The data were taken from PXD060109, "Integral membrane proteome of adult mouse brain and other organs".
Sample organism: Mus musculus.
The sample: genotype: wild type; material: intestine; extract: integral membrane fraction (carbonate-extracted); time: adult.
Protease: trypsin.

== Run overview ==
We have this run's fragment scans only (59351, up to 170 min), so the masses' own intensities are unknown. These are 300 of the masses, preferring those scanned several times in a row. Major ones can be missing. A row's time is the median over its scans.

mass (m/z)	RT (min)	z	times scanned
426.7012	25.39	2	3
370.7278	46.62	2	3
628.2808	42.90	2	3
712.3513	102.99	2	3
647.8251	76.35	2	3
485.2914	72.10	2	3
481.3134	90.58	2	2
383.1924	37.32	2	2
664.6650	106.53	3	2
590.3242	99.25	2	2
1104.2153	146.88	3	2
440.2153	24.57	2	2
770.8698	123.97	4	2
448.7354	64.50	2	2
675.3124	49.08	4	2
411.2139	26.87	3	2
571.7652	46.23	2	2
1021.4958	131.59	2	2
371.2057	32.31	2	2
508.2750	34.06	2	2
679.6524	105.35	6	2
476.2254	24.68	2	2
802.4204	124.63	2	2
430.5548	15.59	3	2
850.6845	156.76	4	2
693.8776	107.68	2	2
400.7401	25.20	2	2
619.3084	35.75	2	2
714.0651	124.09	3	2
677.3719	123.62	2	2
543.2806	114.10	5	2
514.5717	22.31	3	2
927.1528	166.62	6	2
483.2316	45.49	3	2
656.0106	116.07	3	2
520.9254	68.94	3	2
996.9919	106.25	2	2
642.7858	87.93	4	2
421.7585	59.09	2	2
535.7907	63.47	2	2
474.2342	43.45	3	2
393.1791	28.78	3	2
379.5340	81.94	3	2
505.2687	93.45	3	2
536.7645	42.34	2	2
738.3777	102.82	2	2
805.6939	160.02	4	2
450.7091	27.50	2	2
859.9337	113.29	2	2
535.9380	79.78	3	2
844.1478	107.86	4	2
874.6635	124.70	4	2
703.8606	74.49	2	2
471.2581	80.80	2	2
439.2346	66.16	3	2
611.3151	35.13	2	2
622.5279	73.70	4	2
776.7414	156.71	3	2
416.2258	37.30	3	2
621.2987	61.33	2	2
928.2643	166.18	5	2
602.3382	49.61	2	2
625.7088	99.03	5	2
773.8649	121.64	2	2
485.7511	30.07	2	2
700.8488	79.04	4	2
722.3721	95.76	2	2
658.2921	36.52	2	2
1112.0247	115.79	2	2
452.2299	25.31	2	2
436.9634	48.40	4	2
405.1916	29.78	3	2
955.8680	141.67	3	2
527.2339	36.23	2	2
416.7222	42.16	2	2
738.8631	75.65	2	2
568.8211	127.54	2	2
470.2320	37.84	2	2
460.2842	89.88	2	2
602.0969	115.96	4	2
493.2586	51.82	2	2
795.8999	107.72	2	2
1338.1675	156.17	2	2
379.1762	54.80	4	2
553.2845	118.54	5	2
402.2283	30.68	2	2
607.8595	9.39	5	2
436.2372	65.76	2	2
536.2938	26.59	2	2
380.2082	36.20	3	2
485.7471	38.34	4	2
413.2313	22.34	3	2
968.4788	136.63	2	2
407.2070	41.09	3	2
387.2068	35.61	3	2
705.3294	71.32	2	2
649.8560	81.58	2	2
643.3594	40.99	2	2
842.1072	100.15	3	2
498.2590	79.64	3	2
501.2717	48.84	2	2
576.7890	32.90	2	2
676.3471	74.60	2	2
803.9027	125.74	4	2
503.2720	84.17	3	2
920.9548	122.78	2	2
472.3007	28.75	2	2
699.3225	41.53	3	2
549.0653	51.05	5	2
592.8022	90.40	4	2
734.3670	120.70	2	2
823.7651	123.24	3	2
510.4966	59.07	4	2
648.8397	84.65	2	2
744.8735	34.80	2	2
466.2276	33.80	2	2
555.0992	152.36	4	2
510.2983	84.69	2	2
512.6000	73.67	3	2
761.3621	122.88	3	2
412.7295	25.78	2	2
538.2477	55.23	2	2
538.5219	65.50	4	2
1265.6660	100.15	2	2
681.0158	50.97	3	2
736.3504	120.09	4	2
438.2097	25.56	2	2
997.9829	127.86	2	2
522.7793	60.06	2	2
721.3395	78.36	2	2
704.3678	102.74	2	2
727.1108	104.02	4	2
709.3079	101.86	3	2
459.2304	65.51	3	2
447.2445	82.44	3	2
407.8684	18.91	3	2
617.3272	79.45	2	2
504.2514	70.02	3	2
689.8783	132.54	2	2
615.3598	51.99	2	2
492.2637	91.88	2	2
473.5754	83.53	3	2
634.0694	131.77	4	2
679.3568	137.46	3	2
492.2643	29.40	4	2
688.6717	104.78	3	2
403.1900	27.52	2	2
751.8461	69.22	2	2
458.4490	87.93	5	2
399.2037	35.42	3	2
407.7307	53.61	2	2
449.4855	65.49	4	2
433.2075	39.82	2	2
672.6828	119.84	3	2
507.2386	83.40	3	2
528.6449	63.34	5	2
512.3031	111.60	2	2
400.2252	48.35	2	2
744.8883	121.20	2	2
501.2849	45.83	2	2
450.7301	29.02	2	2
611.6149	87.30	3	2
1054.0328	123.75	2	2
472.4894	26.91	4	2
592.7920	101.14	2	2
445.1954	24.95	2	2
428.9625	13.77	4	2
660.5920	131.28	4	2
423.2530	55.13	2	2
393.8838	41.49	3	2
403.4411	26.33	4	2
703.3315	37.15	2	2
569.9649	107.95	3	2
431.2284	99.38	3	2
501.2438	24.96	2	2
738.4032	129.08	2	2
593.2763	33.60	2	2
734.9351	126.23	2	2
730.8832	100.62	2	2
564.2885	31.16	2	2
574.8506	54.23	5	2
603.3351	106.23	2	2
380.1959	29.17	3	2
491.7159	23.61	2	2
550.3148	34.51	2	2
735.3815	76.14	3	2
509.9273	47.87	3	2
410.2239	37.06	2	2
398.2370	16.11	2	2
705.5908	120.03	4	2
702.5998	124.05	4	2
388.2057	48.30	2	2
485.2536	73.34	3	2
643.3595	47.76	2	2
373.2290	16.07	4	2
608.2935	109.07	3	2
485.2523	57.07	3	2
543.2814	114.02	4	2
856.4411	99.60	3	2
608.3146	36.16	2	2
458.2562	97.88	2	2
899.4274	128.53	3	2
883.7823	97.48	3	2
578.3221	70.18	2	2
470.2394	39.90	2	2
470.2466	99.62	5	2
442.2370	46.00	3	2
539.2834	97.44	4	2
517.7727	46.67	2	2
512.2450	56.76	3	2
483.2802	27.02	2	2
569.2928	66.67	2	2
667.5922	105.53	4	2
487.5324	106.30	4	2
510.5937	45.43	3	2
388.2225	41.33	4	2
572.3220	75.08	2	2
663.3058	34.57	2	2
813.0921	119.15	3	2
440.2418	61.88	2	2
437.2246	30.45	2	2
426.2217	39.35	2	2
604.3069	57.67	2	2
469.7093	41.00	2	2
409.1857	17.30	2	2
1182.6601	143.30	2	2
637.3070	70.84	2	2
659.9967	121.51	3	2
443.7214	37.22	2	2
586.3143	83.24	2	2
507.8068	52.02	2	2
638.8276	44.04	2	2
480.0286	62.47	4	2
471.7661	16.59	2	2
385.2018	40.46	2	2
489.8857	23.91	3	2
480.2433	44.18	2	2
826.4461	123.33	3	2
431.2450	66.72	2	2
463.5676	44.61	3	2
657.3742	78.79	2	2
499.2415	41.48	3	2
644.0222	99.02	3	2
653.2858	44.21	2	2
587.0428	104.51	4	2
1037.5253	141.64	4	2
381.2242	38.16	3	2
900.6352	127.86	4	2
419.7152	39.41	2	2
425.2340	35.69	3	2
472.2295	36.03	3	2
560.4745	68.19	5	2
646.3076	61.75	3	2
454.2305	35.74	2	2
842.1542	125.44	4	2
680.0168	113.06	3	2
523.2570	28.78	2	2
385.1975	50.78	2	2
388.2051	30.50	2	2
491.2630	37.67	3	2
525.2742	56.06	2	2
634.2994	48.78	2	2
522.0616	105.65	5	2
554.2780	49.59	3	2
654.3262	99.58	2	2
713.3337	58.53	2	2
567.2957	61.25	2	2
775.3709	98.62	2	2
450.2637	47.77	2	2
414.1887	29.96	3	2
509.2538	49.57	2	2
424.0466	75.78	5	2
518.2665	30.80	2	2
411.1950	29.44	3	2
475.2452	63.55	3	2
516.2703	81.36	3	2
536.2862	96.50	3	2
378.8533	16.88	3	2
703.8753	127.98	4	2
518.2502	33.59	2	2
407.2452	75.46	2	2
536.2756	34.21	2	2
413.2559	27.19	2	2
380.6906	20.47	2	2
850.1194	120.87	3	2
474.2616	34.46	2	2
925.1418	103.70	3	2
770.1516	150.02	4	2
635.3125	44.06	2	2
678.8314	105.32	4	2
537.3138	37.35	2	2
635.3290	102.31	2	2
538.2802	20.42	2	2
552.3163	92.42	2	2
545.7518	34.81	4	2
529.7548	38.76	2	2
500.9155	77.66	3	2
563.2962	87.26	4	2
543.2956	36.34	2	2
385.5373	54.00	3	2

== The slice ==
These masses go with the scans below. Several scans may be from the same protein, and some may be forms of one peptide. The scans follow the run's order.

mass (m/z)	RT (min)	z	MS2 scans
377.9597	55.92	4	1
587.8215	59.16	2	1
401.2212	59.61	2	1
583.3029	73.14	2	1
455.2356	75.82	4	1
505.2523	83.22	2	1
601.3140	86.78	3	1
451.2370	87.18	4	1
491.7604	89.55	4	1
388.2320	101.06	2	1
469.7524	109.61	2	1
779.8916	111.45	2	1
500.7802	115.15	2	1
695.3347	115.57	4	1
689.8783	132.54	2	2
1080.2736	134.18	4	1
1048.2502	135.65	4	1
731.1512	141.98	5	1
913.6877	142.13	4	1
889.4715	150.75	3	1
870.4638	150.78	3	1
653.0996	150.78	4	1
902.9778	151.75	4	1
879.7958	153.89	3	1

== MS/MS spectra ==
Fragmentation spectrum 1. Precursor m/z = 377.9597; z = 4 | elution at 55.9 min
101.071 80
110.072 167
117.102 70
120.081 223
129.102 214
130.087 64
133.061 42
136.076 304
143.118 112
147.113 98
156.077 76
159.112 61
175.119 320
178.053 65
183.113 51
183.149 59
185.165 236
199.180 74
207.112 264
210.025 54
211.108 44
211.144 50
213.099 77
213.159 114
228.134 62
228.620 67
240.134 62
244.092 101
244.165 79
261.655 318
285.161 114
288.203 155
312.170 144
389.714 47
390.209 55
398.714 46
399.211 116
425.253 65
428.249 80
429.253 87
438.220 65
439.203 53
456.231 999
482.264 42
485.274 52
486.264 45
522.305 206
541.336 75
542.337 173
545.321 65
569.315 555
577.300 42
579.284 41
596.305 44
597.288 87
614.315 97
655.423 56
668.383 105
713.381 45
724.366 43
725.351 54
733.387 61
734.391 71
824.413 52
Candidate sequences: {"VQKEIDQVIGSHR": "99%"}
Source protein: Cytochrome P450 (Cyp2b10, G3X8Q9) (or a close relative)
Fragment ions: y4 456.231; y5 569.315; y1 175.119; immonium H 110.072; y3 399.211; y5++ 285.161; y6 668.383; immonium Q 101.071; y4++ 228.620; y4-H2O 438.220; b2 228.134; y7-NH3++ 390.209; y4-NH3 439.203; b7-NH3 824.413; b4 485.274; b6 713.381; b2-NH3 211.108; y10++ 577.300

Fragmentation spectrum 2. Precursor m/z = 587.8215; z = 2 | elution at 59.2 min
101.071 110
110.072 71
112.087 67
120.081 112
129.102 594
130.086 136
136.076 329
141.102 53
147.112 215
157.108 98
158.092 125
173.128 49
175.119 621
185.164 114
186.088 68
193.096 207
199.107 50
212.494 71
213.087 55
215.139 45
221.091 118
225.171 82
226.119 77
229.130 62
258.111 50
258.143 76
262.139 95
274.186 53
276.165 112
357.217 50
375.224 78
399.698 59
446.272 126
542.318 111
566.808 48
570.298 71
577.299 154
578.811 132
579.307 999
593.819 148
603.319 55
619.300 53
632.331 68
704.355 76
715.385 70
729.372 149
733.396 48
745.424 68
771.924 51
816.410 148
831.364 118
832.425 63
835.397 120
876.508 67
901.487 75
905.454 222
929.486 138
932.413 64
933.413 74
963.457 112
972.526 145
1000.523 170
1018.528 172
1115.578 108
Candidate sequences: {"RIC(+57.02)LGESIAR": "99%"}
Source protein: Cytochrome P450 (Cyp2b10, G3X8Q9) (or a close relative)
Fragment ions: precursor-NH3++ 579.307; y1 175.119; y8 905.454; y9 1018.528; b9 1000.523; b6 729.372; b7 816.410; a9 972.526; b8 929.486; precursor-H2O++ 578.811; y4 446.272; y1-NH3 158.092; y1-H2O 157.108; a8 901.487; y6 632.331; y7 745.424; immonium R-NH3 112.087; y2-NH3 229.130; b7-H2O++ 399.698

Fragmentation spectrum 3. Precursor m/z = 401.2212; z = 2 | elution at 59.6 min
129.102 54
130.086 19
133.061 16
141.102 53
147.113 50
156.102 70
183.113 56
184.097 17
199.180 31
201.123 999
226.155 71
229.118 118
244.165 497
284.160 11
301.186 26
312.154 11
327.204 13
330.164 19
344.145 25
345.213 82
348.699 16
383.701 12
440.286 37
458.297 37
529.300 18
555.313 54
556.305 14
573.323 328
Candidate sequences: {"DIDLTPK": "99%"}
Source protein: Cytochrome P450 (Cyp2b10, G3X8Q9) (or a close relative)
Fragment ions: a2 201.123; y2 244.165; y5 573.323; b2 229.118; y3 345.213; y2-H2O 226.155; y5-H2O 555.313; y1-H2O 129.102; y1 147.113; y4-H2O 440.286; y4 458.297; b3 344.145; y1-NH3 130.086; DLT internal 330.164; y3-H2O 327.204; DLT-H2O internal 312.154

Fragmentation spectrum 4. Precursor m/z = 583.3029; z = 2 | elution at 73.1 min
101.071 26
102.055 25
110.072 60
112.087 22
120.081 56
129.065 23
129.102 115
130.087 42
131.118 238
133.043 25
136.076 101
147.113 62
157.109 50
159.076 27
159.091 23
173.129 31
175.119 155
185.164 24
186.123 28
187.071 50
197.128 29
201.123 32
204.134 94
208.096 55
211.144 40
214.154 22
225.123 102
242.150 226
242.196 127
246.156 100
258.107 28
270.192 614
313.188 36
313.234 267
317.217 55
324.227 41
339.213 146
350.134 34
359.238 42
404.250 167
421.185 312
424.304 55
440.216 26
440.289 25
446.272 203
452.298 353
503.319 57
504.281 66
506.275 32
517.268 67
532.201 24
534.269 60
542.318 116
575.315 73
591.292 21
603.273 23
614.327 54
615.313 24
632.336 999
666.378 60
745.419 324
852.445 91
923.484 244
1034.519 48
Compared with scan 2, the neutral mass is about 9.04 Da lighter. Shared peaks include that scan's y1, y4, y6 and y7.
Candidate sequences: {"RIC(+47.98)LGESIAR": "90%"}
Source protein: Cytochrome P450 (Cyp2b10, G3X8Q9) (or a close relative)
Fragment ions: y6 632.336; b2 270.192; y7 745.419; b3 421.185; y4 446.272; y1 175.119; a2 242.196; y2 246.156; y5 575.315; b4 534.269; y6-H2O 614.327; y1-H2O 157.109; GE internal 187.071; y3 359.238; SI internal 201.123; a4 506.275; SI-CO internal 173.129; GE-CO internal 159.076; immonium E 102.055; y6-NH3 615.313; immonium R-NH3 112.087; b5 591.292

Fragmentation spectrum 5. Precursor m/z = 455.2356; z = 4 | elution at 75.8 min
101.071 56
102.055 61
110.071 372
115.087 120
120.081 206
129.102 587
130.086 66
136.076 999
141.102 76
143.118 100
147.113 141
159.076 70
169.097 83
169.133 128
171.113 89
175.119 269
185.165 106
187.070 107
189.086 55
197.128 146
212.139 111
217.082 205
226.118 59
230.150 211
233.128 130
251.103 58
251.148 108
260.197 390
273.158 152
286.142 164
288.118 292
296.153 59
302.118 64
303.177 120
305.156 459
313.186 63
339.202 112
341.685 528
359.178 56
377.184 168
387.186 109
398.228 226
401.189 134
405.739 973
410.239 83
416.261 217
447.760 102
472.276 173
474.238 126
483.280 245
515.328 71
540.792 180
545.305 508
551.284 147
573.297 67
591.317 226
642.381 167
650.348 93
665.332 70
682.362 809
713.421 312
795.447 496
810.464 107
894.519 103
Candidate sequences: {"TKM(+15.99)PYTDAVIHEIQR": "99%"}
Source protein: Cytochrome P450 (Cyp2b10, G3X8Q9) (or a close relative)
Fragment ions: immonium Y 136.076; y5 682.362; y5++ 341.685; y4 545.305; y6 795.447; immonium H 110.071; TDA internal 288.118; y1 175.119; y8++ 483.280; y10++ 591.317; y6++ 398.228; y3 416.261; b2 230.150; TD internal 217.082; y9++ 540.792; b3 377.184; DAV internal 286.142; y4++ 273.158; b4 474.238; y2 303.177; b2-H2O 212.139; TDAV internal 387.186; IH internal 251.148; DA internal 187.070; y7 894.519; y7++ 447.760; AV-CO internal 143.118; AV internal 171.113; b4-CH4SO 410.239; DA-CO internal 159.076; y5-NH3 665.332; b3-CH4SO 313.186; immonium E 102.055; immonium Q 101.071; b3-H2O 359.178; TD-CO internal 189.086
Looks chimeric with: VPAGLPDLK, charge 2, m/z 455.27; its peaks: y1 147.113; b2 197.128; y2 260.197; y4 472.276; y6 642.381; b7 650.348; y7 713.421

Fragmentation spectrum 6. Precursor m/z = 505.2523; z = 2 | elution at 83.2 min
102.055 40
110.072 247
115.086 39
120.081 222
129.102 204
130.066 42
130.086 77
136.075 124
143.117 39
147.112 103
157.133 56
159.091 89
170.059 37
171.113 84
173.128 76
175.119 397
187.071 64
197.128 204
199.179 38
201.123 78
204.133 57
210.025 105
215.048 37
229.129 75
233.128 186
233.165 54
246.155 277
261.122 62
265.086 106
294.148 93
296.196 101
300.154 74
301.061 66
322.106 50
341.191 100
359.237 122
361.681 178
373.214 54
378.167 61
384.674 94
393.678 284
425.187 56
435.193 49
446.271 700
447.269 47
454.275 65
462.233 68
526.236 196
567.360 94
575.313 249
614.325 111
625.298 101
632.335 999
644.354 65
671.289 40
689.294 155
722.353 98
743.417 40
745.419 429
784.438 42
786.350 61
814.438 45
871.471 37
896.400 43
Compared with scan 4, the neutral mass is about 156.10 Da lighter. Shared peaks include that scan's y1, y2, y3, y4, y5, y6 and y7. Shifted by that mass: that scan's b3 to 265.086 (b2 here), b4 to 378.167 (b3 here), b5 to 435.193 (b4 here).
Candidate sequences: {"IC(+47.98)LGESIAR": "90%"}
Source protein: Cytochrome P450 (Cyp2b10, G3X8Q9) (or a close relative)
Fragment ions: y6 632.335; y4 446.271; y7 745.419; y1 175.119; y2 246.155; y5 575.313; y3 359.237; y6-H2O 614.325; b2 265.086; LG internal 171.113; SI internal 201.123; SI-CO internal 173.128; y2-NH3 229.129; LGE internal 300.154; GE internal 187.071; b3 378.167; y7++ 373.214; C(+47.98)LG internal 322.106; b4 435.193; immonium E 102.055; LG-CO internal 143.117

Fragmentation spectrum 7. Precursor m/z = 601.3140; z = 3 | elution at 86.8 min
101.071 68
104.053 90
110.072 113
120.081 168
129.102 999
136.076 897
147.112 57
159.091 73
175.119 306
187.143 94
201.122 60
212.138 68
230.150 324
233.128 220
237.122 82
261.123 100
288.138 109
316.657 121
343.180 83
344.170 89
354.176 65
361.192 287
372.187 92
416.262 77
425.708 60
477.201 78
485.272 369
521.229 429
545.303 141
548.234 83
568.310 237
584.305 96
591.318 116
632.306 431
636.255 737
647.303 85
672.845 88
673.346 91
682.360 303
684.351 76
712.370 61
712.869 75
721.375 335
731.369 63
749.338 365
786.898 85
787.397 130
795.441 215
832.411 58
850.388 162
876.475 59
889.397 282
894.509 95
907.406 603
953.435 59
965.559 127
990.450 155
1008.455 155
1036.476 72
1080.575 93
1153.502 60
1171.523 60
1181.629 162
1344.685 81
Compared with scan 5, the neutral mass is about 15.99 Da lighter. Shared peaks include that scan's b2, y1, y3, y4, y5, y6, y7 and y10++. Shifted by that mass: that scan's b3 to 361.192.
Candidate sequences: {"TKMPYTDAVIHEIQR": "99%"}
Source protein: Cytochrome P450 (Cyp2b10, G3X8Q9) (or a close relative)
Fragment ions: immonium Y 136.076; y12++ 721.375; b2 230.150; y1 175.119; y5 682.360; b3 361.192; y6 795.441; y10 1181.629; b9-NH3 990.450; y4 545.303; y13++ isotope 787.397; y8 965.559; y10++ 591.318; immonium H 110.072; y7 894.509; y9 1080.575; y11++ isotope 673.346; immonium M 104.053; b3-NH3 344.170; y11++ 672.845; y13++ 786.898; PYTDAV internal 647.303; b3-H2O 343.180; PYTDA internal 548.234; y11 1344.685; PYTD internal 477.201; y3 416.262; y12-NH3++ 712.869; b2-H2O 212.138; immonium Q 101.071; y12-H2O++ 712.370
Looks chimeric with: KGADIM(+15.99)YTGTLDC(+57.02)WR, charge 3, m/z 601.61; its peaks: b4 372.187; b5 485.272; y3 521.229; b6 632.306; y4 636.255; y5 749.338; y6 850.388; y7 907.406; b9 953.435; y8 1008.455; y9 1171.523

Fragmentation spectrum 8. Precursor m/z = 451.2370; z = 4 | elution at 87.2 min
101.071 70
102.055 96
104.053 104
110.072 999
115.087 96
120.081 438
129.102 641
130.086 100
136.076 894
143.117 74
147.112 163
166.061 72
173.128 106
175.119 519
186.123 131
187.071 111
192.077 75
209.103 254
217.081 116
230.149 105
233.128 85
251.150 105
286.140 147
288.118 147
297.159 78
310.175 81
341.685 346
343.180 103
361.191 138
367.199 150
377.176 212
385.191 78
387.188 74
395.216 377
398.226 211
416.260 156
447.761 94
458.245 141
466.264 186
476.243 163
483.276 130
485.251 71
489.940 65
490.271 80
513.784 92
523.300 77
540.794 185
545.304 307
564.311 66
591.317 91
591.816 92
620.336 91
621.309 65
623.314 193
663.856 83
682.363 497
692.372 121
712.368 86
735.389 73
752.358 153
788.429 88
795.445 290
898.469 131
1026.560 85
The same neutral mass as scan 7, in a different charge state and at about the same time. The peaks in common include that scan's b2, b3, y1, y3, y4, y5, y6 and y10++.
Candidate sequences: {"TKMPYTDAVIHEIQR": "99%"}
Source protein: Cytochrome P450 (Cyp2b10, G3X8Q9) (or a close relative)
Fragment ions: immonium H 110.072; immonium Y 136.076; y1 175.119; y5 682.363; y5++ 341.685; y4 545.304; y6 795.445; y6++ 398.226; y9++ 540.794; y3 416.260; DAV internal 286.140; TDA internal 288.118; b4 458.245; b3 361.191; y8++ 483.276; TD internal 217.081; DA internal 187.071; IH internal 251.150; b2 230.149; immonium M 104.053; b3-H2O 343.180; immonium E 102.055; y7++ 447.761; y10++ isotope 591.816; y10++ 591.317; y12-H2O++ 712.368; TDAV internal 387.188; immonium Q 101.071; b5 621.309
Looks chimeric with: INVKFDAVVGYK, charge 3, m/z 451.59; its peaks: y1 147.112; y2 310.175; y3 367.199; y4 466.264; b7 788.429; y8 898.469; y9 1026.560

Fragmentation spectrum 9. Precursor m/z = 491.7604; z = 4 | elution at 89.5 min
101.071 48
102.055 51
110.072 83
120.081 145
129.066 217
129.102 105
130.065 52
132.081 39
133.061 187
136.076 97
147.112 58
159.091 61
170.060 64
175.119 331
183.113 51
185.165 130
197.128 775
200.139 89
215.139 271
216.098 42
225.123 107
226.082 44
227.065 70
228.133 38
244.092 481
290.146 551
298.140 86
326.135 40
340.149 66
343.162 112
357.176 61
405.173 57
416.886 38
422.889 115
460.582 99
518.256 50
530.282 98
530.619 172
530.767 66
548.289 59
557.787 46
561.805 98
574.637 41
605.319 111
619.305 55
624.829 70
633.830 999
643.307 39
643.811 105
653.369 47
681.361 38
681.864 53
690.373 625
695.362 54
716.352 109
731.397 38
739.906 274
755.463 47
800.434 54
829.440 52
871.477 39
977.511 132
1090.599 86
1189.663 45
Candidate sequences: {"EIDQVIGSHRLPTLDDR": "99%"}
Source protein: Cytochrome P450 (Cyp2b10, G3X8Q9) (or a close relative)
Fragment ions: y11++ 633.830; y12++ 690.373; y2 290.146; DQ internal 244.092; y1 175.119; y13++ 739.906; a2 215.139; y11+++ 422.889; DQV internal 343.162; y10++ 605.319; y6 716.352; b2-H2O 225.123; y12+++ 460.582; y9++ 561.805; QV-CO internal 200.139; immonium H 110.072; b3-H2O 340.149; IDQ internal 357.176; y3 405.173; y5 619.305; y12-NH3++ 681.864; y7 829.440; a1 102.055; y4 518.256; immonium Q 101.071; DQ-CO internal 216.098; y15+++ 574.637; y13-NH3++ 731.397; y12-H2O++ 681.361; QV internal 228.133

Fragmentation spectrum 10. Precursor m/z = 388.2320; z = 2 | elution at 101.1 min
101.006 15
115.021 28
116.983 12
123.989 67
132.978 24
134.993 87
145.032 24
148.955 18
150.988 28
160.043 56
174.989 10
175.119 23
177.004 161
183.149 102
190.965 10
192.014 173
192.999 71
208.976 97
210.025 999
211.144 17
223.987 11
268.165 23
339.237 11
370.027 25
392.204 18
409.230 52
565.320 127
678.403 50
Candidate sequences: {"PIGVPHR": "98%"}
Source protein: Cytochrome P450 (Cyp2b10, G3X8Q9)
Fragment ions: y5 565.320; a2 183.149; y3 409.230; y6 678.403; b3 268.165; y1 175.119; y3-NH3 392.204; b2 211.144

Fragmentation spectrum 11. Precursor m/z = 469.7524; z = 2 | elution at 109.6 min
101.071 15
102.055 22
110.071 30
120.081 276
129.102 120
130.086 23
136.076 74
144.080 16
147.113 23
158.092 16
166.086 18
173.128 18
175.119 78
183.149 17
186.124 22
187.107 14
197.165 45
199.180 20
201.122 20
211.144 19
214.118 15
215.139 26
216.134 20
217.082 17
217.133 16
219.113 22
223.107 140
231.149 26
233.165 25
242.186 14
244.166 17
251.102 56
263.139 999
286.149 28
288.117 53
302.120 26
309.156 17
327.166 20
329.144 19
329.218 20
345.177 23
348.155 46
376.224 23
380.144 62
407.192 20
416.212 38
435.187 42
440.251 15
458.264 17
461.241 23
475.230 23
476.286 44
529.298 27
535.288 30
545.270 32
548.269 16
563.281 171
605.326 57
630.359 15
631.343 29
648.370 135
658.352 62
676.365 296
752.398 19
Candidate sequences: {"KSEAFLPF": "99%"}
Source protein: Cytochrome P450 (Cyp2b10, G3X8Q9) (or a close relative)
Fragment ions: y2 263.139; b6 676.365; immonium F 120.081; b5 563.281; a6 648.370; b6-H2O 658.352; SEA internal 288.117; EAF internal 348.155; SEAF internal 435.187; b4 416.212; b5-H2O 545.270; a5 535.288; b3 345.177; precursor-NH3++ 461.241; y3 376.224; AF internal 219.113; immonium E 102.055; b2 216.134; b3-H2O 327.166; LP internal 211.144; y1 166.086; LP-CO internal 183.149; SE internal 217.082

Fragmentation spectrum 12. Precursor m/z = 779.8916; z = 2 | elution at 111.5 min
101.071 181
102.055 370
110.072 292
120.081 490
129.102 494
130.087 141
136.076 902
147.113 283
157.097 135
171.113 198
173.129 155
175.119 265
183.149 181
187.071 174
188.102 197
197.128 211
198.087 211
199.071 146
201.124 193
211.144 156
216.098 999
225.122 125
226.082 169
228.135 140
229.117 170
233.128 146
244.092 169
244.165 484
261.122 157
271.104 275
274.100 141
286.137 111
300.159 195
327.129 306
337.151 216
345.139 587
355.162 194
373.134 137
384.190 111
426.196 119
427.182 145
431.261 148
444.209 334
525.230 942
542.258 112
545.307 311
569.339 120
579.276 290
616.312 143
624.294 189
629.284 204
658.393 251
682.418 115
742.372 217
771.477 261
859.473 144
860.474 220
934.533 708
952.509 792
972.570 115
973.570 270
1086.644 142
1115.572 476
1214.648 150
Candidate sequences: {"NTEVYPILSSALHD": "99%"}
Source protein: Cytochrome P450 (Cyp2b10, G3X8Q9) (or a close relative)
Fragment ions: b2 216.098; immonium Y 136.076; y9 952.509; b3 345.139; y10 1115.572; immonium E 102.055; b4 444.209; b3-H2O 327.129; immonium H 110.072; y2 271.104; y7 742.372; b2-H2O 198.087; y6 629.284; a2 188.102; y11 1214.648; b2-NH3 199.071; b4-NH3 427.182; b4-H2O 426.196; y5 542.258; y3 384.190

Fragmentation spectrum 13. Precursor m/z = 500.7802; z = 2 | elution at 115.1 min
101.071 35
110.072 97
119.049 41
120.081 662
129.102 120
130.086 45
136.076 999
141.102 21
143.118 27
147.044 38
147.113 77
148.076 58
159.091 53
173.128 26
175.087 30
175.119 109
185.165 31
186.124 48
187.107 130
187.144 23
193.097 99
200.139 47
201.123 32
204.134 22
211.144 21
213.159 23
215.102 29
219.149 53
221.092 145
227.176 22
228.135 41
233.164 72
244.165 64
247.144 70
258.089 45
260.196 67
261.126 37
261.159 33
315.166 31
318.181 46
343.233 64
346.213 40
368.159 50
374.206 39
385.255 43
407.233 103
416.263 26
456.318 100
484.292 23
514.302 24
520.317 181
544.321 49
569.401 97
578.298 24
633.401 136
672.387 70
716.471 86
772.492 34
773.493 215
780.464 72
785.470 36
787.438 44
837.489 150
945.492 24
Candidate sequences: {"YGFLLM(+15.99)LK": "99%"}
Source protein: Cytochrome P450 (Cyp2b10, G3X8Q9)
Fragment ions: immonium Y 136.076; immonium F 120.081; y7-CH4SO 773.493; y4 520.317; y7 837.489; b2 221.092; y5 633.401; y1-H2O 129.102; y3 407.233; y4-CH4SO 456.318; a2 193.097; y5-CH4SO 569.401; y6-CH4SO 716.471; y1 147.113; y6 780.464; FL-CO internal 233.164; y2 260.196; y3-CH4SO 343.233; b3 368.159; GFL internal 318.181; y1-NH3 130.086; LM(+15.99) internal 261.126; FL internal 261.159; LL internal 227.176

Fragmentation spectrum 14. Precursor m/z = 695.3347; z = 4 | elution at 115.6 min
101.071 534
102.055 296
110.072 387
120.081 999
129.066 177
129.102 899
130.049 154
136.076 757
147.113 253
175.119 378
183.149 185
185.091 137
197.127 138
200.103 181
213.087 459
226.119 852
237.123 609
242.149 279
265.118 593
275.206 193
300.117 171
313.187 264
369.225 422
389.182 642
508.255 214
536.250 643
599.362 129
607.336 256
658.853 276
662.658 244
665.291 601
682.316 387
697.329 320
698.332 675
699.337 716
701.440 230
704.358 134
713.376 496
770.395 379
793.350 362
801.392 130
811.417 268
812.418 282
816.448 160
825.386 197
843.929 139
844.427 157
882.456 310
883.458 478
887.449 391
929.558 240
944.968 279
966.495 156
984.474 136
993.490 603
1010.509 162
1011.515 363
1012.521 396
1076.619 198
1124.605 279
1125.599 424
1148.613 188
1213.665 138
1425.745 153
Candidate sequences: {"PQYFEQPDSFNPDHFLDANGALKK": "99%"}
Source protein: Cytochrome P450 (Cyp2b10, G3X8Q9)
Fragment ions: immonium F 120.081; y1-H2O 129.102; b2 226.119; immonium Y 136.076; b4 536.250; b3 389.182; y18++ 993.490; b5 665.291; immonium Q 101.071; y13++ 713.376; PD internal 213.087; y16++ 887.449; immonium H 110.072; y14++ 770.395; b6 793.350; immonium E 102.055; GAL internal 242.149; y17++ 944.968; y11++ 607.336; y1 147.113; y18+++ 662.658; a4 508.255; y10 1076.619; y2 275.206; GA internal 129.066; PDS internal 300.117; y8 816.448; y15++ isotope 844.427; y13 1425.745; y15++ 843.929; y11 1213.665; PD-CO internal 185.091; y18-H2O++ 984.474

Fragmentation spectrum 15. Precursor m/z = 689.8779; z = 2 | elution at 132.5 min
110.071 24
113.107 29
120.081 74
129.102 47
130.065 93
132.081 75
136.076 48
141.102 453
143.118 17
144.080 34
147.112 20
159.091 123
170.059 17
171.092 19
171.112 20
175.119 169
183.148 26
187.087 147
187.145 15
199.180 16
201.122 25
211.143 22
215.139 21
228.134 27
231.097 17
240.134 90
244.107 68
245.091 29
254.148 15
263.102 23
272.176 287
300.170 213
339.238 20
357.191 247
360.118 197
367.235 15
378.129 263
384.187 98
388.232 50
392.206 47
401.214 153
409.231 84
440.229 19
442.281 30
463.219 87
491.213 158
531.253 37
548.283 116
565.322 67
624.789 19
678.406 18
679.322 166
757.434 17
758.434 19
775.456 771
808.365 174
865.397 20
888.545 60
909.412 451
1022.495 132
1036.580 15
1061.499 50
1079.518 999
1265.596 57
Compared with scan 10, this peptide measures about 603.29 Da heavier. Recurring here: that scan's y1, y3, y5 and y6.
Candidate sequences: {"(+27.99)-FSDLIPIGVPHR": "60%", "FS(+27.99)DLIPIGVPHR": "30%"}
These differ only in where the modification sits.
Source protein: Cytochrome P450 (Cyp2b10, G3X8Q9)
Fragment ions, taking the likeliest candidate: y7 775.456; b3 378.129; b3-H2O 360.118; y1 175.119; b4 491.213; a4 463.219; y3 409.231; immonium F 120.081; y5 565.322; y8 888.545; y7++ 388.232; y3-NH3 392.206; b2-H2O 245.091; immonium H 110.071; b2 263.102; y7-NH3 758.434; y6 678.406; GVP internal 254.148; PIGV internal 367.235

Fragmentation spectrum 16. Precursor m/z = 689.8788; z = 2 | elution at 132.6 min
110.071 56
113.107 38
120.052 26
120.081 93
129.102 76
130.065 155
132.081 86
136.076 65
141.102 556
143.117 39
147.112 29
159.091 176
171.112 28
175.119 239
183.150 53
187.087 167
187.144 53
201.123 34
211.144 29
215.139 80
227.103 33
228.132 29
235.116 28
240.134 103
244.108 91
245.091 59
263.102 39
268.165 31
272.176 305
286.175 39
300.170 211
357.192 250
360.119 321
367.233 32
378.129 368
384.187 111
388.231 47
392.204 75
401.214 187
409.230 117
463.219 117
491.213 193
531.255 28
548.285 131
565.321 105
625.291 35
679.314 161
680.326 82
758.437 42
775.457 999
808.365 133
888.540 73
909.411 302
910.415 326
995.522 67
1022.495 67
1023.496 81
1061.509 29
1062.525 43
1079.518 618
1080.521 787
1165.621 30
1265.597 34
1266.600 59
Against scan 10, this peptide measures about 603.29 Da heavier. The peaks in common include that scan's y1, y3 and y5.
Candidate sequences: {"(+27.99)-FSDLIPIGVPHR": "70%", "FS(+27.99)DLIPIGVPHR": "20%"}
These differ only in where the modification sits.
Source protein: Cytochrome P450 (Cyp2b10, G3X8Q9)
Fragment ions, taking the likeliest candidate: y7 775.457; b3 378.129; b3-H2O 360.119; y1 175.119; b4 491.213; y3 409.230; a4 463.219; y5 565.321; immonium F 120.081; y3-NH3 392.204; y8 888.540; b2-H2O 245.091; immonium H 110.071; y7++ 388.231; y7-NH3 758.437; b2 263.102; PIGV internal 367.233; PIG internal 268.165

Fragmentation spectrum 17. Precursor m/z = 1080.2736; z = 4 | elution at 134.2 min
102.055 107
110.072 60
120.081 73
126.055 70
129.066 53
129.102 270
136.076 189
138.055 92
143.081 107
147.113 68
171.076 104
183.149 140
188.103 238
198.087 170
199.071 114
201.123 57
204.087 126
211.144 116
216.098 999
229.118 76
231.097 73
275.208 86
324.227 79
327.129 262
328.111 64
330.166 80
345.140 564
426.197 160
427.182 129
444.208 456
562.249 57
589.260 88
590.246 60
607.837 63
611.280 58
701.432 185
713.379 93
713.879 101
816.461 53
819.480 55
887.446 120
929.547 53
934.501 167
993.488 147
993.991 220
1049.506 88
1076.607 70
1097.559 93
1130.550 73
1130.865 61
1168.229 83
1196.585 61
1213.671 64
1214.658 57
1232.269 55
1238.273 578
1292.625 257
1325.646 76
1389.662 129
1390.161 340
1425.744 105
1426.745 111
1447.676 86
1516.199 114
Compared with scan 14, the neutral mass is about 1539.76 Da heavier. Shared peaks include that scan's y1, y2, y8, y10, y11, y16++ and y18++.
Candidate sequences: {"NTEVYPILSSALHDPQYFEQPDSFNPDHFLDANGALKK": "90%"}
Source protein: Cytochrome P450 (Cyp2b10, G3X8Q9)
Fragment ions: b2 216.098; b3 345.140; b4 444.208; b24++ 1390.161; y1-H2O 129.102; b3-H2O 327.129; a2 188.103; y18++ isotope 993.991; immonium Y 136.076; y7 701.432; b2-H2O 198.087; b4-H2O 426.197; y18++ 993.488; PI-CO internal 183.149; b4-NH3 427.182; y24++ 1389.662; y16++ 887.446; PI internal 211.144; b2-NH3 199.071; b13 isotope 1426.745; immonium E 102.055; b13 1425.744; b13++ isotope 713.879; b13++ 713.379; b5-H2O 589.260; y2 275.208; b30+++ 1168.229; TEV internal 330.166; PIL internal 324.227; EV internal 229.118; immonium F 120.081; TE internal 231.097; y10 1076.607; y1 147.113; y11 1213.671; b3-NH3 328.111; b5-NH3 590.246; immonium H 110.072; LS internal 201.123; GA internal 129.066; y8 816.461; y9 929.547

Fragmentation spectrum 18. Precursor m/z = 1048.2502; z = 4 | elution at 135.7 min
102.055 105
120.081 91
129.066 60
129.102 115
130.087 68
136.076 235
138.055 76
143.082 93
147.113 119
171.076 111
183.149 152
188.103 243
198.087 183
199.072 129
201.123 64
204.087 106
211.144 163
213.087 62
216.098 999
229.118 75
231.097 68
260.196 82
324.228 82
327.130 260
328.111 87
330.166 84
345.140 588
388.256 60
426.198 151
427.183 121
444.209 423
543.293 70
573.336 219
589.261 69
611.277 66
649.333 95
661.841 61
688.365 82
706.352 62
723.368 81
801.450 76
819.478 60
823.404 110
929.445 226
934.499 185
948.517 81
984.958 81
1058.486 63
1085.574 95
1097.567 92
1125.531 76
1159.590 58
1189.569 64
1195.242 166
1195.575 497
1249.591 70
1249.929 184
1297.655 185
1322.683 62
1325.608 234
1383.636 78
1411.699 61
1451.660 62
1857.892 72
Compared with scan 17, this peptide measures about 128.09 Da lighter. The peaks in common include scan 17's b2, b3, b4 and y1. Moved by the same mass: scan 17's y7 to 573.336 (y6 here), y8 to 688.365 (y7 here), y9 to 801.450 (y8 here), y10 to 948.517 (y9 here), y11 to 1085.574 (y10 here).
Candidate sequences: {"NTEVYPILSSALHDPQYFEQPDSFNPDHFLDANGALK": "99%"}
Source protein: Cytochrome P450 (Cyp2b10, G3X8Q9)
Fragment ions: b2 216.098; b3 345.140; y32+++ isotope 1195.575; b4 444.209; b3-H2O 327.130; a2 188.103; immonium Y 136.076; y23++ 1325.608; y17++ 929.445; y6 573.336; y12 1297.655; y33+++ isotope 1249.929; b2-H2O 198.087; y32+++ 1195.242; PI internal 211.144; PI-CO internal 183.149; b4-H2O 426.198; b2-NH3 199.072; b4-NH3 427.183; y1 147.113; y1-H2O 129.102; y15++ 823.404; immonium E 102.055; y12++ 649.333; y10 1085.574; immonium F 120.081; b3-NH3 328.111; TEV internal 330.166; PIL internal 324.228; y7 688.365; y2 260.196; y9 948.517; y18-NH3++ 984.958; y8 801.450; EV internal 229.118; y17 1857.892; y10++ 543.293; y33+++ 1249.591; b5-H2O 589.261; TE internal 231.097; y1-NH3 130.087; LS internal 201.123; y28+++ 1058.486; DP internal 213.087; y13++ 706.352; y25++ 1451.660; y13 1411.699; GA internal 129.066; y4 388.256

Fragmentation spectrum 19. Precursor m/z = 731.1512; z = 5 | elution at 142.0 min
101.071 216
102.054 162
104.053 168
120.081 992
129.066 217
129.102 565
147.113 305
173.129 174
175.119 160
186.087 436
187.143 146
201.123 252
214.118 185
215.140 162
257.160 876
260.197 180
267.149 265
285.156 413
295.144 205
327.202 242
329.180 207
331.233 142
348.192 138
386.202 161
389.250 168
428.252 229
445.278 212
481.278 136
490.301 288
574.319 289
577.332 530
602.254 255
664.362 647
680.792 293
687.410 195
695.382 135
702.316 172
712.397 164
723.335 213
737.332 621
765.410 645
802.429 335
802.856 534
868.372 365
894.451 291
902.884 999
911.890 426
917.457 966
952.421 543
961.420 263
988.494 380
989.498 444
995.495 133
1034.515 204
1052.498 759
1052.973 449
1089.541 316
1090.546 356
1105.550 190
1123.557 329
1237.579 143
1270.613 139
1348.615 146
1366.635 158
Candidate sequences: {"SNQHTEFHHQNLMMSVLSLFFAGTETSSTTLR": "99%"}
Source protein: Cytochrome P450 (Cyp2b10, G3X8Q9)
Fragment ions: b15-H2O++ 902.884; immonium F 120.081; y6 664.362; y7 765.410; b12++ 737.332; b16-H2O++ 952.421; b13++ 802.856; y5 577.332; b18-NH3++ 1052.973; b15++ 911.890; b14++ 868.372; y11 1123.557; b11++ 680.792; y8 894.451; y4 490.301; FF-CO internal 267.149; b16++ 961.420; LS internal 201.123; immonium Q 101.071; FF internal 295.144; y10-H2O 1034.515; y11-H2O 1105.550; LS-CO internal 173.129; immonium M 104.053; y3 389.250; TL internal 215.140; immonium E 102.054; y1 175.119; TL-CO internal 187.143; y12 1270.613; SLF internal 348.192; y9 995.495
Looks chimeric with: GAGVTLNVLEM(+15.99)TADDLENALK, charge 3, m/z 730.70; its peaks: b2 129.066; y1 147.113; b3 186.087; y2 260.197; b4 285.156; y3 331.233; b5 386.202; y4 445.278; y5 574.319; b8 712.397; y7 802.429; y8 917.457; y9 988.494; y10 1089.541

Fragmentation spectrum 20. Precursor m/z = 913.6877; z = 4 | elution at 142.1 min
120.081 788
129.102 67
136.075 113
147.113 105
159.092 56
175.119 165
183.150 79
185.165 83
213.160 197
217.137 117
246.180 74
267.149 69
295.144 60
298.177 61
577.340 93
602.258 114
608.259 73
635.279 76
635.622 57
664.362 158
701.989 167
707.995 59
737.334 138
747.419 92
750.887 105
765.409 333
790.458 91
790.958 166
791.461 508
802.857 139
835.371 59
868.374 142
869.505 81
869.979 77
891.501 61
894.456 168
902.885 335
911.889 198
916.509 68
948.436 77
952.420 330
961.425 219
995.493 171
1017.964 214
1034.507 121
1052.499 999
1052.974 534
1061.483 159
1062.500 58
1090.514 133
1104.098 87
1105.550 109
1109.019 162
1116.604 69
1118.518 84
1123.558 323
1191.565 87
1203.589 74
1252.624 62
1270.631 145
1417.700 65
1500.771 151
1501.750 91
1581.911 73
The same neutral mass as scan 19, at another charge and at about the same time. The peaks in common include that scan's y1, y5, y6, y7, y8, y9, y11 and y12.
Candidate sequences: {"SNQHTEFHHQNLMMSVLSLFFAGTETSSTTLR": "99%"}
Source protein: Cytochrome P450 (Cyp2b10, G3X8Q9)
Fragment ions: b18-H2O++ 1052.499; immonium F 120.081; b18-NH3++ 1052.974; b15-H2O++ 902.885; y7 765.409; b16-H2O++ 952.420; y11 1123.558; b16++ 961.425; b17++ 1017.964; b15++ 911.889; VL internal 213.160; y9 995.493; y8 894.456; y1 175.119; b19-H2O++ 1109.019; b18++ 1061.483; y6 664.362; y12 1270.631; b14++ 868.374; b13++ 802.857; b12++ 737.334; y10-H2O 1034.507; y11-H2O 1105.550; y5 577.340; b20++ 1191.565; VL-CO internal 185.165; y22++ 1203.589; b15+++ 608.259; FF-CO internal 267.149; y13 1417.700; y12-H2O 1252.624; FF internal 295.144; b18+++ 707.995; y28+++ 1062.500

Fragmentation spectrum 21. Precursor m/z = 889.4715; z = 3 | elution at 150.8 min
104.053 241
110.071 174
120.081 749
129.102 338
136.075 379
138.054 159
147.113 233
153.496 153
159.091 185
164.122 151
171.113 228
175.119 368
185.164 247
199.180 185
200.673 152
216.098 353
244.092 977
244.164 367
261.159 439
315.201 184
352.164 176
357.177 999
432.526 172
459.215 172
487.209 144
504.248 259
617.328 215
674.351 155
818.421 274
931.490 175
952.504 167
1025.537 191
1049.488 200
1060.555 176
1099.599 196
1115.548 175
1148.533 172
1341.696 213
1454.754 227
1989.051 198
Candidate sequences: {"NELFLFFTSILQNFSVASH(+57.02)VAPK": "65%", "something else": "35%"}
Source protein: Cytochrome P450 (Cyp2b10, G3X8Q9), if the peptide is right
Fragment ions: b3 357.177; b2 244.092; immonium F 120.081; LF internal 261.159; y2 244.164; a2 216.098; y1-H2O 129.102; b4 504.248; y1 147.113; VA internal 171.113; y13 1454.754; b5 617.328; y12 1341.696; y10 1099.599; y18++ 1025.537; y3 315.201; immonium H 110.071; y9 952.504

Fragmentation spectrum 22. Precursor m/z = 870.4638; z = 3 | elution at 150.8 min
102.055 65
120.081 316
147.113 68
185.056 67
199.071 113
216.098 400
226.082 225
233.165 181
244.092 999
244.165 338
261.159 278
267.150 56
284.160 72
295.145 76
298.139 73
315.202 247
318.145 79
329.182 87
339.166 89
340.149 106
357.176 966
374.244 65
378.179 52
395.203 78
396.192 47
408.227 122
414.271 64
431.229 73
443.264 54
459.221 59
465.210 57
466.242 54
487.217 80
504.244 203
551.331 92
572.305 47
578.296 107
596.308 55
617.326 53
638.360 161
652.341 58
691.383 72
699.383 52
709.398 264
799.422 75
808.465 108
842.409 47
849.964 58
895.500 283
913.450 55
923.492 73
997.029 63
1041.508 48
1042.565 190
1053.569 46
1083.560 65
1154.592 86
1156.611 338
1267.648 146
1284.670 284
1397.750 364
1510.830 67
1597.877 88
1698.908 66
Candidate sequences: {"NELFLFFTSILQNFSVASHVAPK": "99%"}
Source protein: Cytochrome P450 (Cyp2b10, G3X8Q9)
Fragment ions: b2 244.092; b3 357.176; a2 216.098; y13 1397.750; y11 1156.611; y2 244.165; immonium F 120.081; y12 1284.670; y9 895.500; LF internal 261.159; y7 709.398; y3 315.202; b2-H2O 226.082; b4 504.244; y10 1042.565; LF-CO internal 233.165; y6 638.360; y12-NH3 1267.648; FLF internal 408.227; y8 808.465; b3-NH3 340.149; y5 551.331; b3-H2O 339.166; y15 1597.877; a3 329.182; b4-NH3 487.217; VASH internal 395.203; FF internal 295.145; y17++ 923.492; y7-H2O 691.383; y1 147.113; y14 1510.830; y16 1698.908; LFL internal 374.244; immonium E 102.055; y4 414.271; y18++ 997.029; y16++ 849.964; FF-CO internal 267.150; b5 617.326; y13++ 699.383; FFT-H2O internal 378.179; FFT internal 396.192; y19++ 1053.569

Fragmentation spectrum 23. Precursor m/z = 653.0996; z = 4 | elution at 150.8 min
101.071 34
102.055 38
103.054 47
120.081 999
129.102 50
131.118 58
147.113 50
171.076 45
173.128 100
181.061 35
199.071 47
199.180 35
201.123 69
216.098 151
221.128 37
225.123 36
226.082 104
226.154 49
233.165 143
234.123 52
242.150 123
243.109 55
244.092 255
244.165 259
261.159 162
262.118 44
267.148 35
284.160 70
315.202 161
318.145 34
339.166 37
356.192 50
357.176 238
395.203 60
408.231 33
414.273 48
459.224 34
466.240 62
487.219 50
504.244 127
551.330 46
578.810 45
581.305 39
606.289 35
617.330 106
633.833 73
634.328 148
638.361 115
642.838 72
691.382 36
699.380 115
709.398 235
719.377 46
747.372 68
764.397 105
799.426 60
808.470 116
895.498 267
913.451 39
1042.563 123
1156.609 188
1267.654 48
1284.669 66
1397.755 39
Same neutral mass as scan 22, in a different charge state and at about the same time. Recurring here: that scan's y7, y8, y9, y10, y11, y12, y13 and y13++.
Candidate sequences: {"NELFLFFTSILQNFSVASHVAPK": "99%"}
Source protein: Cytochrome P450 (Cyp2b10, G3X8Q9)
Fragment ions: immonium F 120.081; y9 895.498; y2 244.165; b2 244.092; b3 357.176; y7 709.398; y11 1156.609; LF internal 261.159; y3 315.202; a2 216.098; y12-NH3++ 634.328; LF-CO internal 233.165; b4 504.244; LQ internal 242.150; y10 1042.563; y8 808.470; y6 638.361; y13++ 699.380; b5 617.330; b6 764.397; b2-H2O 226.082; SI-CO internal 173.128; y12-H2O++ 633.833; y12++ 642.838; SI internal 201.123; b6-NH3 747.372; y12 1284.669; VASH internal 395.203; QN internal 243.109; NF-CO internal 234.123; LQN internal 356.192; y1 147.113; y1-H2O 129.102; b4-NH3 487.219; y2-H2O 226.154; y4 414.273; y5 551.330; y11++ 578.810; NF internal 262.118; y13 1397.755; immonium E 102.055; b3-H2O 339.166; y7-H2O 691.382; immonium Q 101.071

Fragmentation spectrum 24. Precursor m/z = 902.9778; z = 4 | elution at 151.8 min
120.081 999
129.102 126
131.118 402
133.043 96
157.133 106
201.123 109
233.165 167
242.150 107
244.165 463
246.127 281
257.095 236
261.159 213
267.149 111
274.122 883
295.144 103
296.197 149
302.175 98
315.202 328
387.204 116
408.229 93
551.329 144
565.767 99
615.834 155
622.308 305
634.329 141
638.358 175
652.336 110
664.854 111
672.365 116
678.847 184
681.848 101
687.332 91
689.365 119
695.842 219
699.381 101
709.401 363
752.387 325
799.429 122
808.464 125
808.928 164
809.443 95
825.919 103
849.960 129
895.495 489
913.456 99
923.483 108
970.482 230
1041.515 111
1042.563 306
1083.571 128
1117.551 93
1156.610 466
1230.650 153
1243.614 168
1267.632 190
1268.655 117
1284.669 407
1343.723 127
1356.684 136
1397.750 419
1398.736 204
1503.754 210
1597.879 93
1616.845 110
Against scan 22, this peptide measures about 999.51 Da heavier. Recurring here: that scan's y10, y11, y12, y13, y13++, y15, y16++ and y17++. Shifted by that mass: that scan's b2 to 1243.614 (b11 here), b3 to 1356.684 (b12 here), b4 to 1503.754 (b13 here), b5 to 1616.845 (b14 here).
Candidate sequences: {"IC(+57.02)LGESIARNELFLFFTSILQNFSVASHVAPK": "99%"}
Source protein: Cytochrome P450 (Cyp2b10, G3X8Q9)
Fragment ions: immonium F 120.081; b2 274.122; y9 895.495; y11 1156.610; y2 244.165; y13 1397.750; y12 1284.669; y7 709.401; y3 315.202; b13++ 752.387; y10 1042.563; b11++ 622.308; a2 246.127; LF internal 261.159; b13 1503.754; y12-NH3 1267.632; b12++ 678.847; y6 638.358; b11 1243.614; LF-CO internal 233.165; b14++ 808.928; y5 551.329; y12-NH3++ 634.329; b12 1356.684; y16++ 849.960; y1-H2O 129.102; y8 808.464; y15++ 799.429; b3 387.204; b18-NH3++ 1041.515; FF-CO internal 267.149; b14 1616.845; SI internal 201.123; y17++ 923.483; LQ internal 242.150; FF internal 295.144; y13++ 699.381; immonium C(cam) 133.043; y15 1597.879; FLF internal 408.229

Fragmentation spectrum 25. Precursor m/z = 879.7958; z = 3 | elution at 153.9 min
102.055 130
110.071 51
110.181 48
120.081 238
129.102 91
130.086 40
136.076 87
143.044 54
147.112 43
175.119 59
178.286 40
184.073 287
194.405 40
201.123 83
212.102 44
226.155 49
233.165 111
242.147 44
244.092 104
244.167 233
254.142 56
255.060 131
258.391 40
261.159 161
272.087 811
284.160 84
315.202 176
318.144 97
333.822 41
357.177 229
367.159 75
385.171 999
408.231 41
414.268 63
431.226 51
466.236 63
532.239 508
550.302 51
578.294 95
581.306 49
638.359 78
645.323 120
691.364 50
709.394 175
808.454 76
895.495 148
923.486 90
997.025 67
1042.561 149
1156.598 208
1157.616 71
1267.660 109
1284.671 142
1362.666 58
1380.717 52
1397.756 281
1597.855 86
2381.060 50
Relative to scan 22, the neutral mass is about 28.00 Da heavier. Recurring here: that scan's y9, y10, y11, y12, y13, y15, y17++ and y18++. Moved by the same mass: scan 22's b2 to 272.087, b3 to 385.171, b4 to 532.239, b5 to 645.323.
Candidate sequences: {"(+27.99)-NELFLFFTSILQNFSVASHVAPK": "90%"}
Source protein: Cytochrome P450 (Cyp2b10, G3X8Q9)
Fragment ions: b3 385.171; b2 272.087; b4 532.239; y13 1397.756; immonium F 120.081; y2 244.167; a3 357.177; y11 1156.598; y3 315.202; y7 709.394; LF internal 261.159; y10 1042.561; y9 895.495; y12 1284.671; b2-NH3 255.060; immonium E 102.055; b5 645.323; LF-CO internal 233.165; a2 244.092; y1-H2O 129.102; y17++ 923.486; y15 1597.855; SI internal 201.123; y6 638.359; y8 808.454; b3-H2O 367.159; y18++ 997.025; y4 414.268; b1 143.044; y13-NH3 1380.717; immonium H 110.071; y2-H2O 226.155; LQ internal 242.147; y1 147.112; y1-NH3 130.086

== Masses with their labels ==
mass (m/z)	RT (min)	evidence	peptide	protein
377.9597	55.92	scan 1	VQKEIDQVIGSHR	Cyp2b10 (or a close relative)
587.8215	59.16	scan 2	RIC(+57.02)LGESIAR	Cyp2b10 (or a close relative)
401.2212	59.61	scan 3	DIDLTPK	Cyp2b10 (or a close relative)
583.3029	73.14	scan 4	RIC(+47.98)LGESIAR	Cyp2b10 (or a close relative)
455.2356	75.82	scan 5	TKM(+15.99)PYTDAVIHEIQR	Cyp2b10 (or a close relative)
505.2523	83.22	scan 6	IC(+47.98)LGESIAR	Cyp2b10 (or a close relative)
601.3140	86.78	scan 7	TKMPYTDAVIHEIQR	Cyp2b10 (or a close relative)
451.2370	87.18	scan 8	TKMPYTDAVIHEIQR	Cyp2b10 (or a close relative)
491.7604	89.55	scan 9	EIDQVIGSHRLPTLDDR	Cyp2b10 (or a close relative)
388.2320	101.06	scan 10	PIGVPHR	Cyp2b10
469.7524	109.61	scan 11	KSEAFLPF	Cyp2b10 (or a close relative)
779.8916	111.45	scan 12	NTEVYPILSSALHD	Cyp2b10 (or a close relative)
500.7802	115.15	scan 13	YGFLLM(+15.99)LK	Cyp2b10
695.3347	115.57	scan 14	PQYFEQPDSFNPDHFLDANGALKK	Cyp2b10
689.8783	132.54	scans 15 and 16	(+27.99)-FSDLIPIGVPHR (site uncertain)	Cyp2b10
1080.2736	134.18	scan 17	NTEVYPILSSALHDPQYFEQPDSFNPDHFLDANGALKK	Cyp2b10
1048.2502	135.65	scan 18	NTEVYPILSSALHDPQYFEQPDSFNPDHFLDANGALK	Cyp2b10
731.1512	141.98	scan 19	SNQHTEFHHQNLMMSVLSLFFAGTETSSTTLR	Cyp2b10
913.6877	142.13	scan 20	SNQHTEFHHQNLMMSVLSLFFAGTETSSTTLR	Cyp2b10
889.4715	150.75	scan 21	NELFLFFTSILQNFSVASH(+57.02)VAPK (uncertain)	Cyp2b10, if the peptide is right
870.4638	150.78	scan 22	NELFLFFTSILQNFSVASHVAPK	Cyp2b10
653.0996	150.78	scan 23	NELFLFFTSILQNFSVASHVAPK	Cyp2b10
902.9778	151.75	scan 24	IC(+57.02)LGESIARNELFLFFTSILQNFSVASHVAPK	Cyp2b10
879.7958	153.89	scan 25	(+27.99)-NELFLFFTSILQNFSVASHVAPK	Cyp2b10

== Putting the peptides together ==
- Scans 1, 2, 3, 4, 5, 6, 7, 8, 9, 10, 11, 12, 13, 14, 15, 16, 17, 18, 19, 20, 22, 23, 24 and 25: 17 peptides of Cytochrome P450 (Cyp2b10, G3X8Q9). These scans cover residues 277-316, 324-370, 385-429 and 443-482 of its 500 residues. 8 of the peptides could also come from a close relative. Scan 21 may belong here too.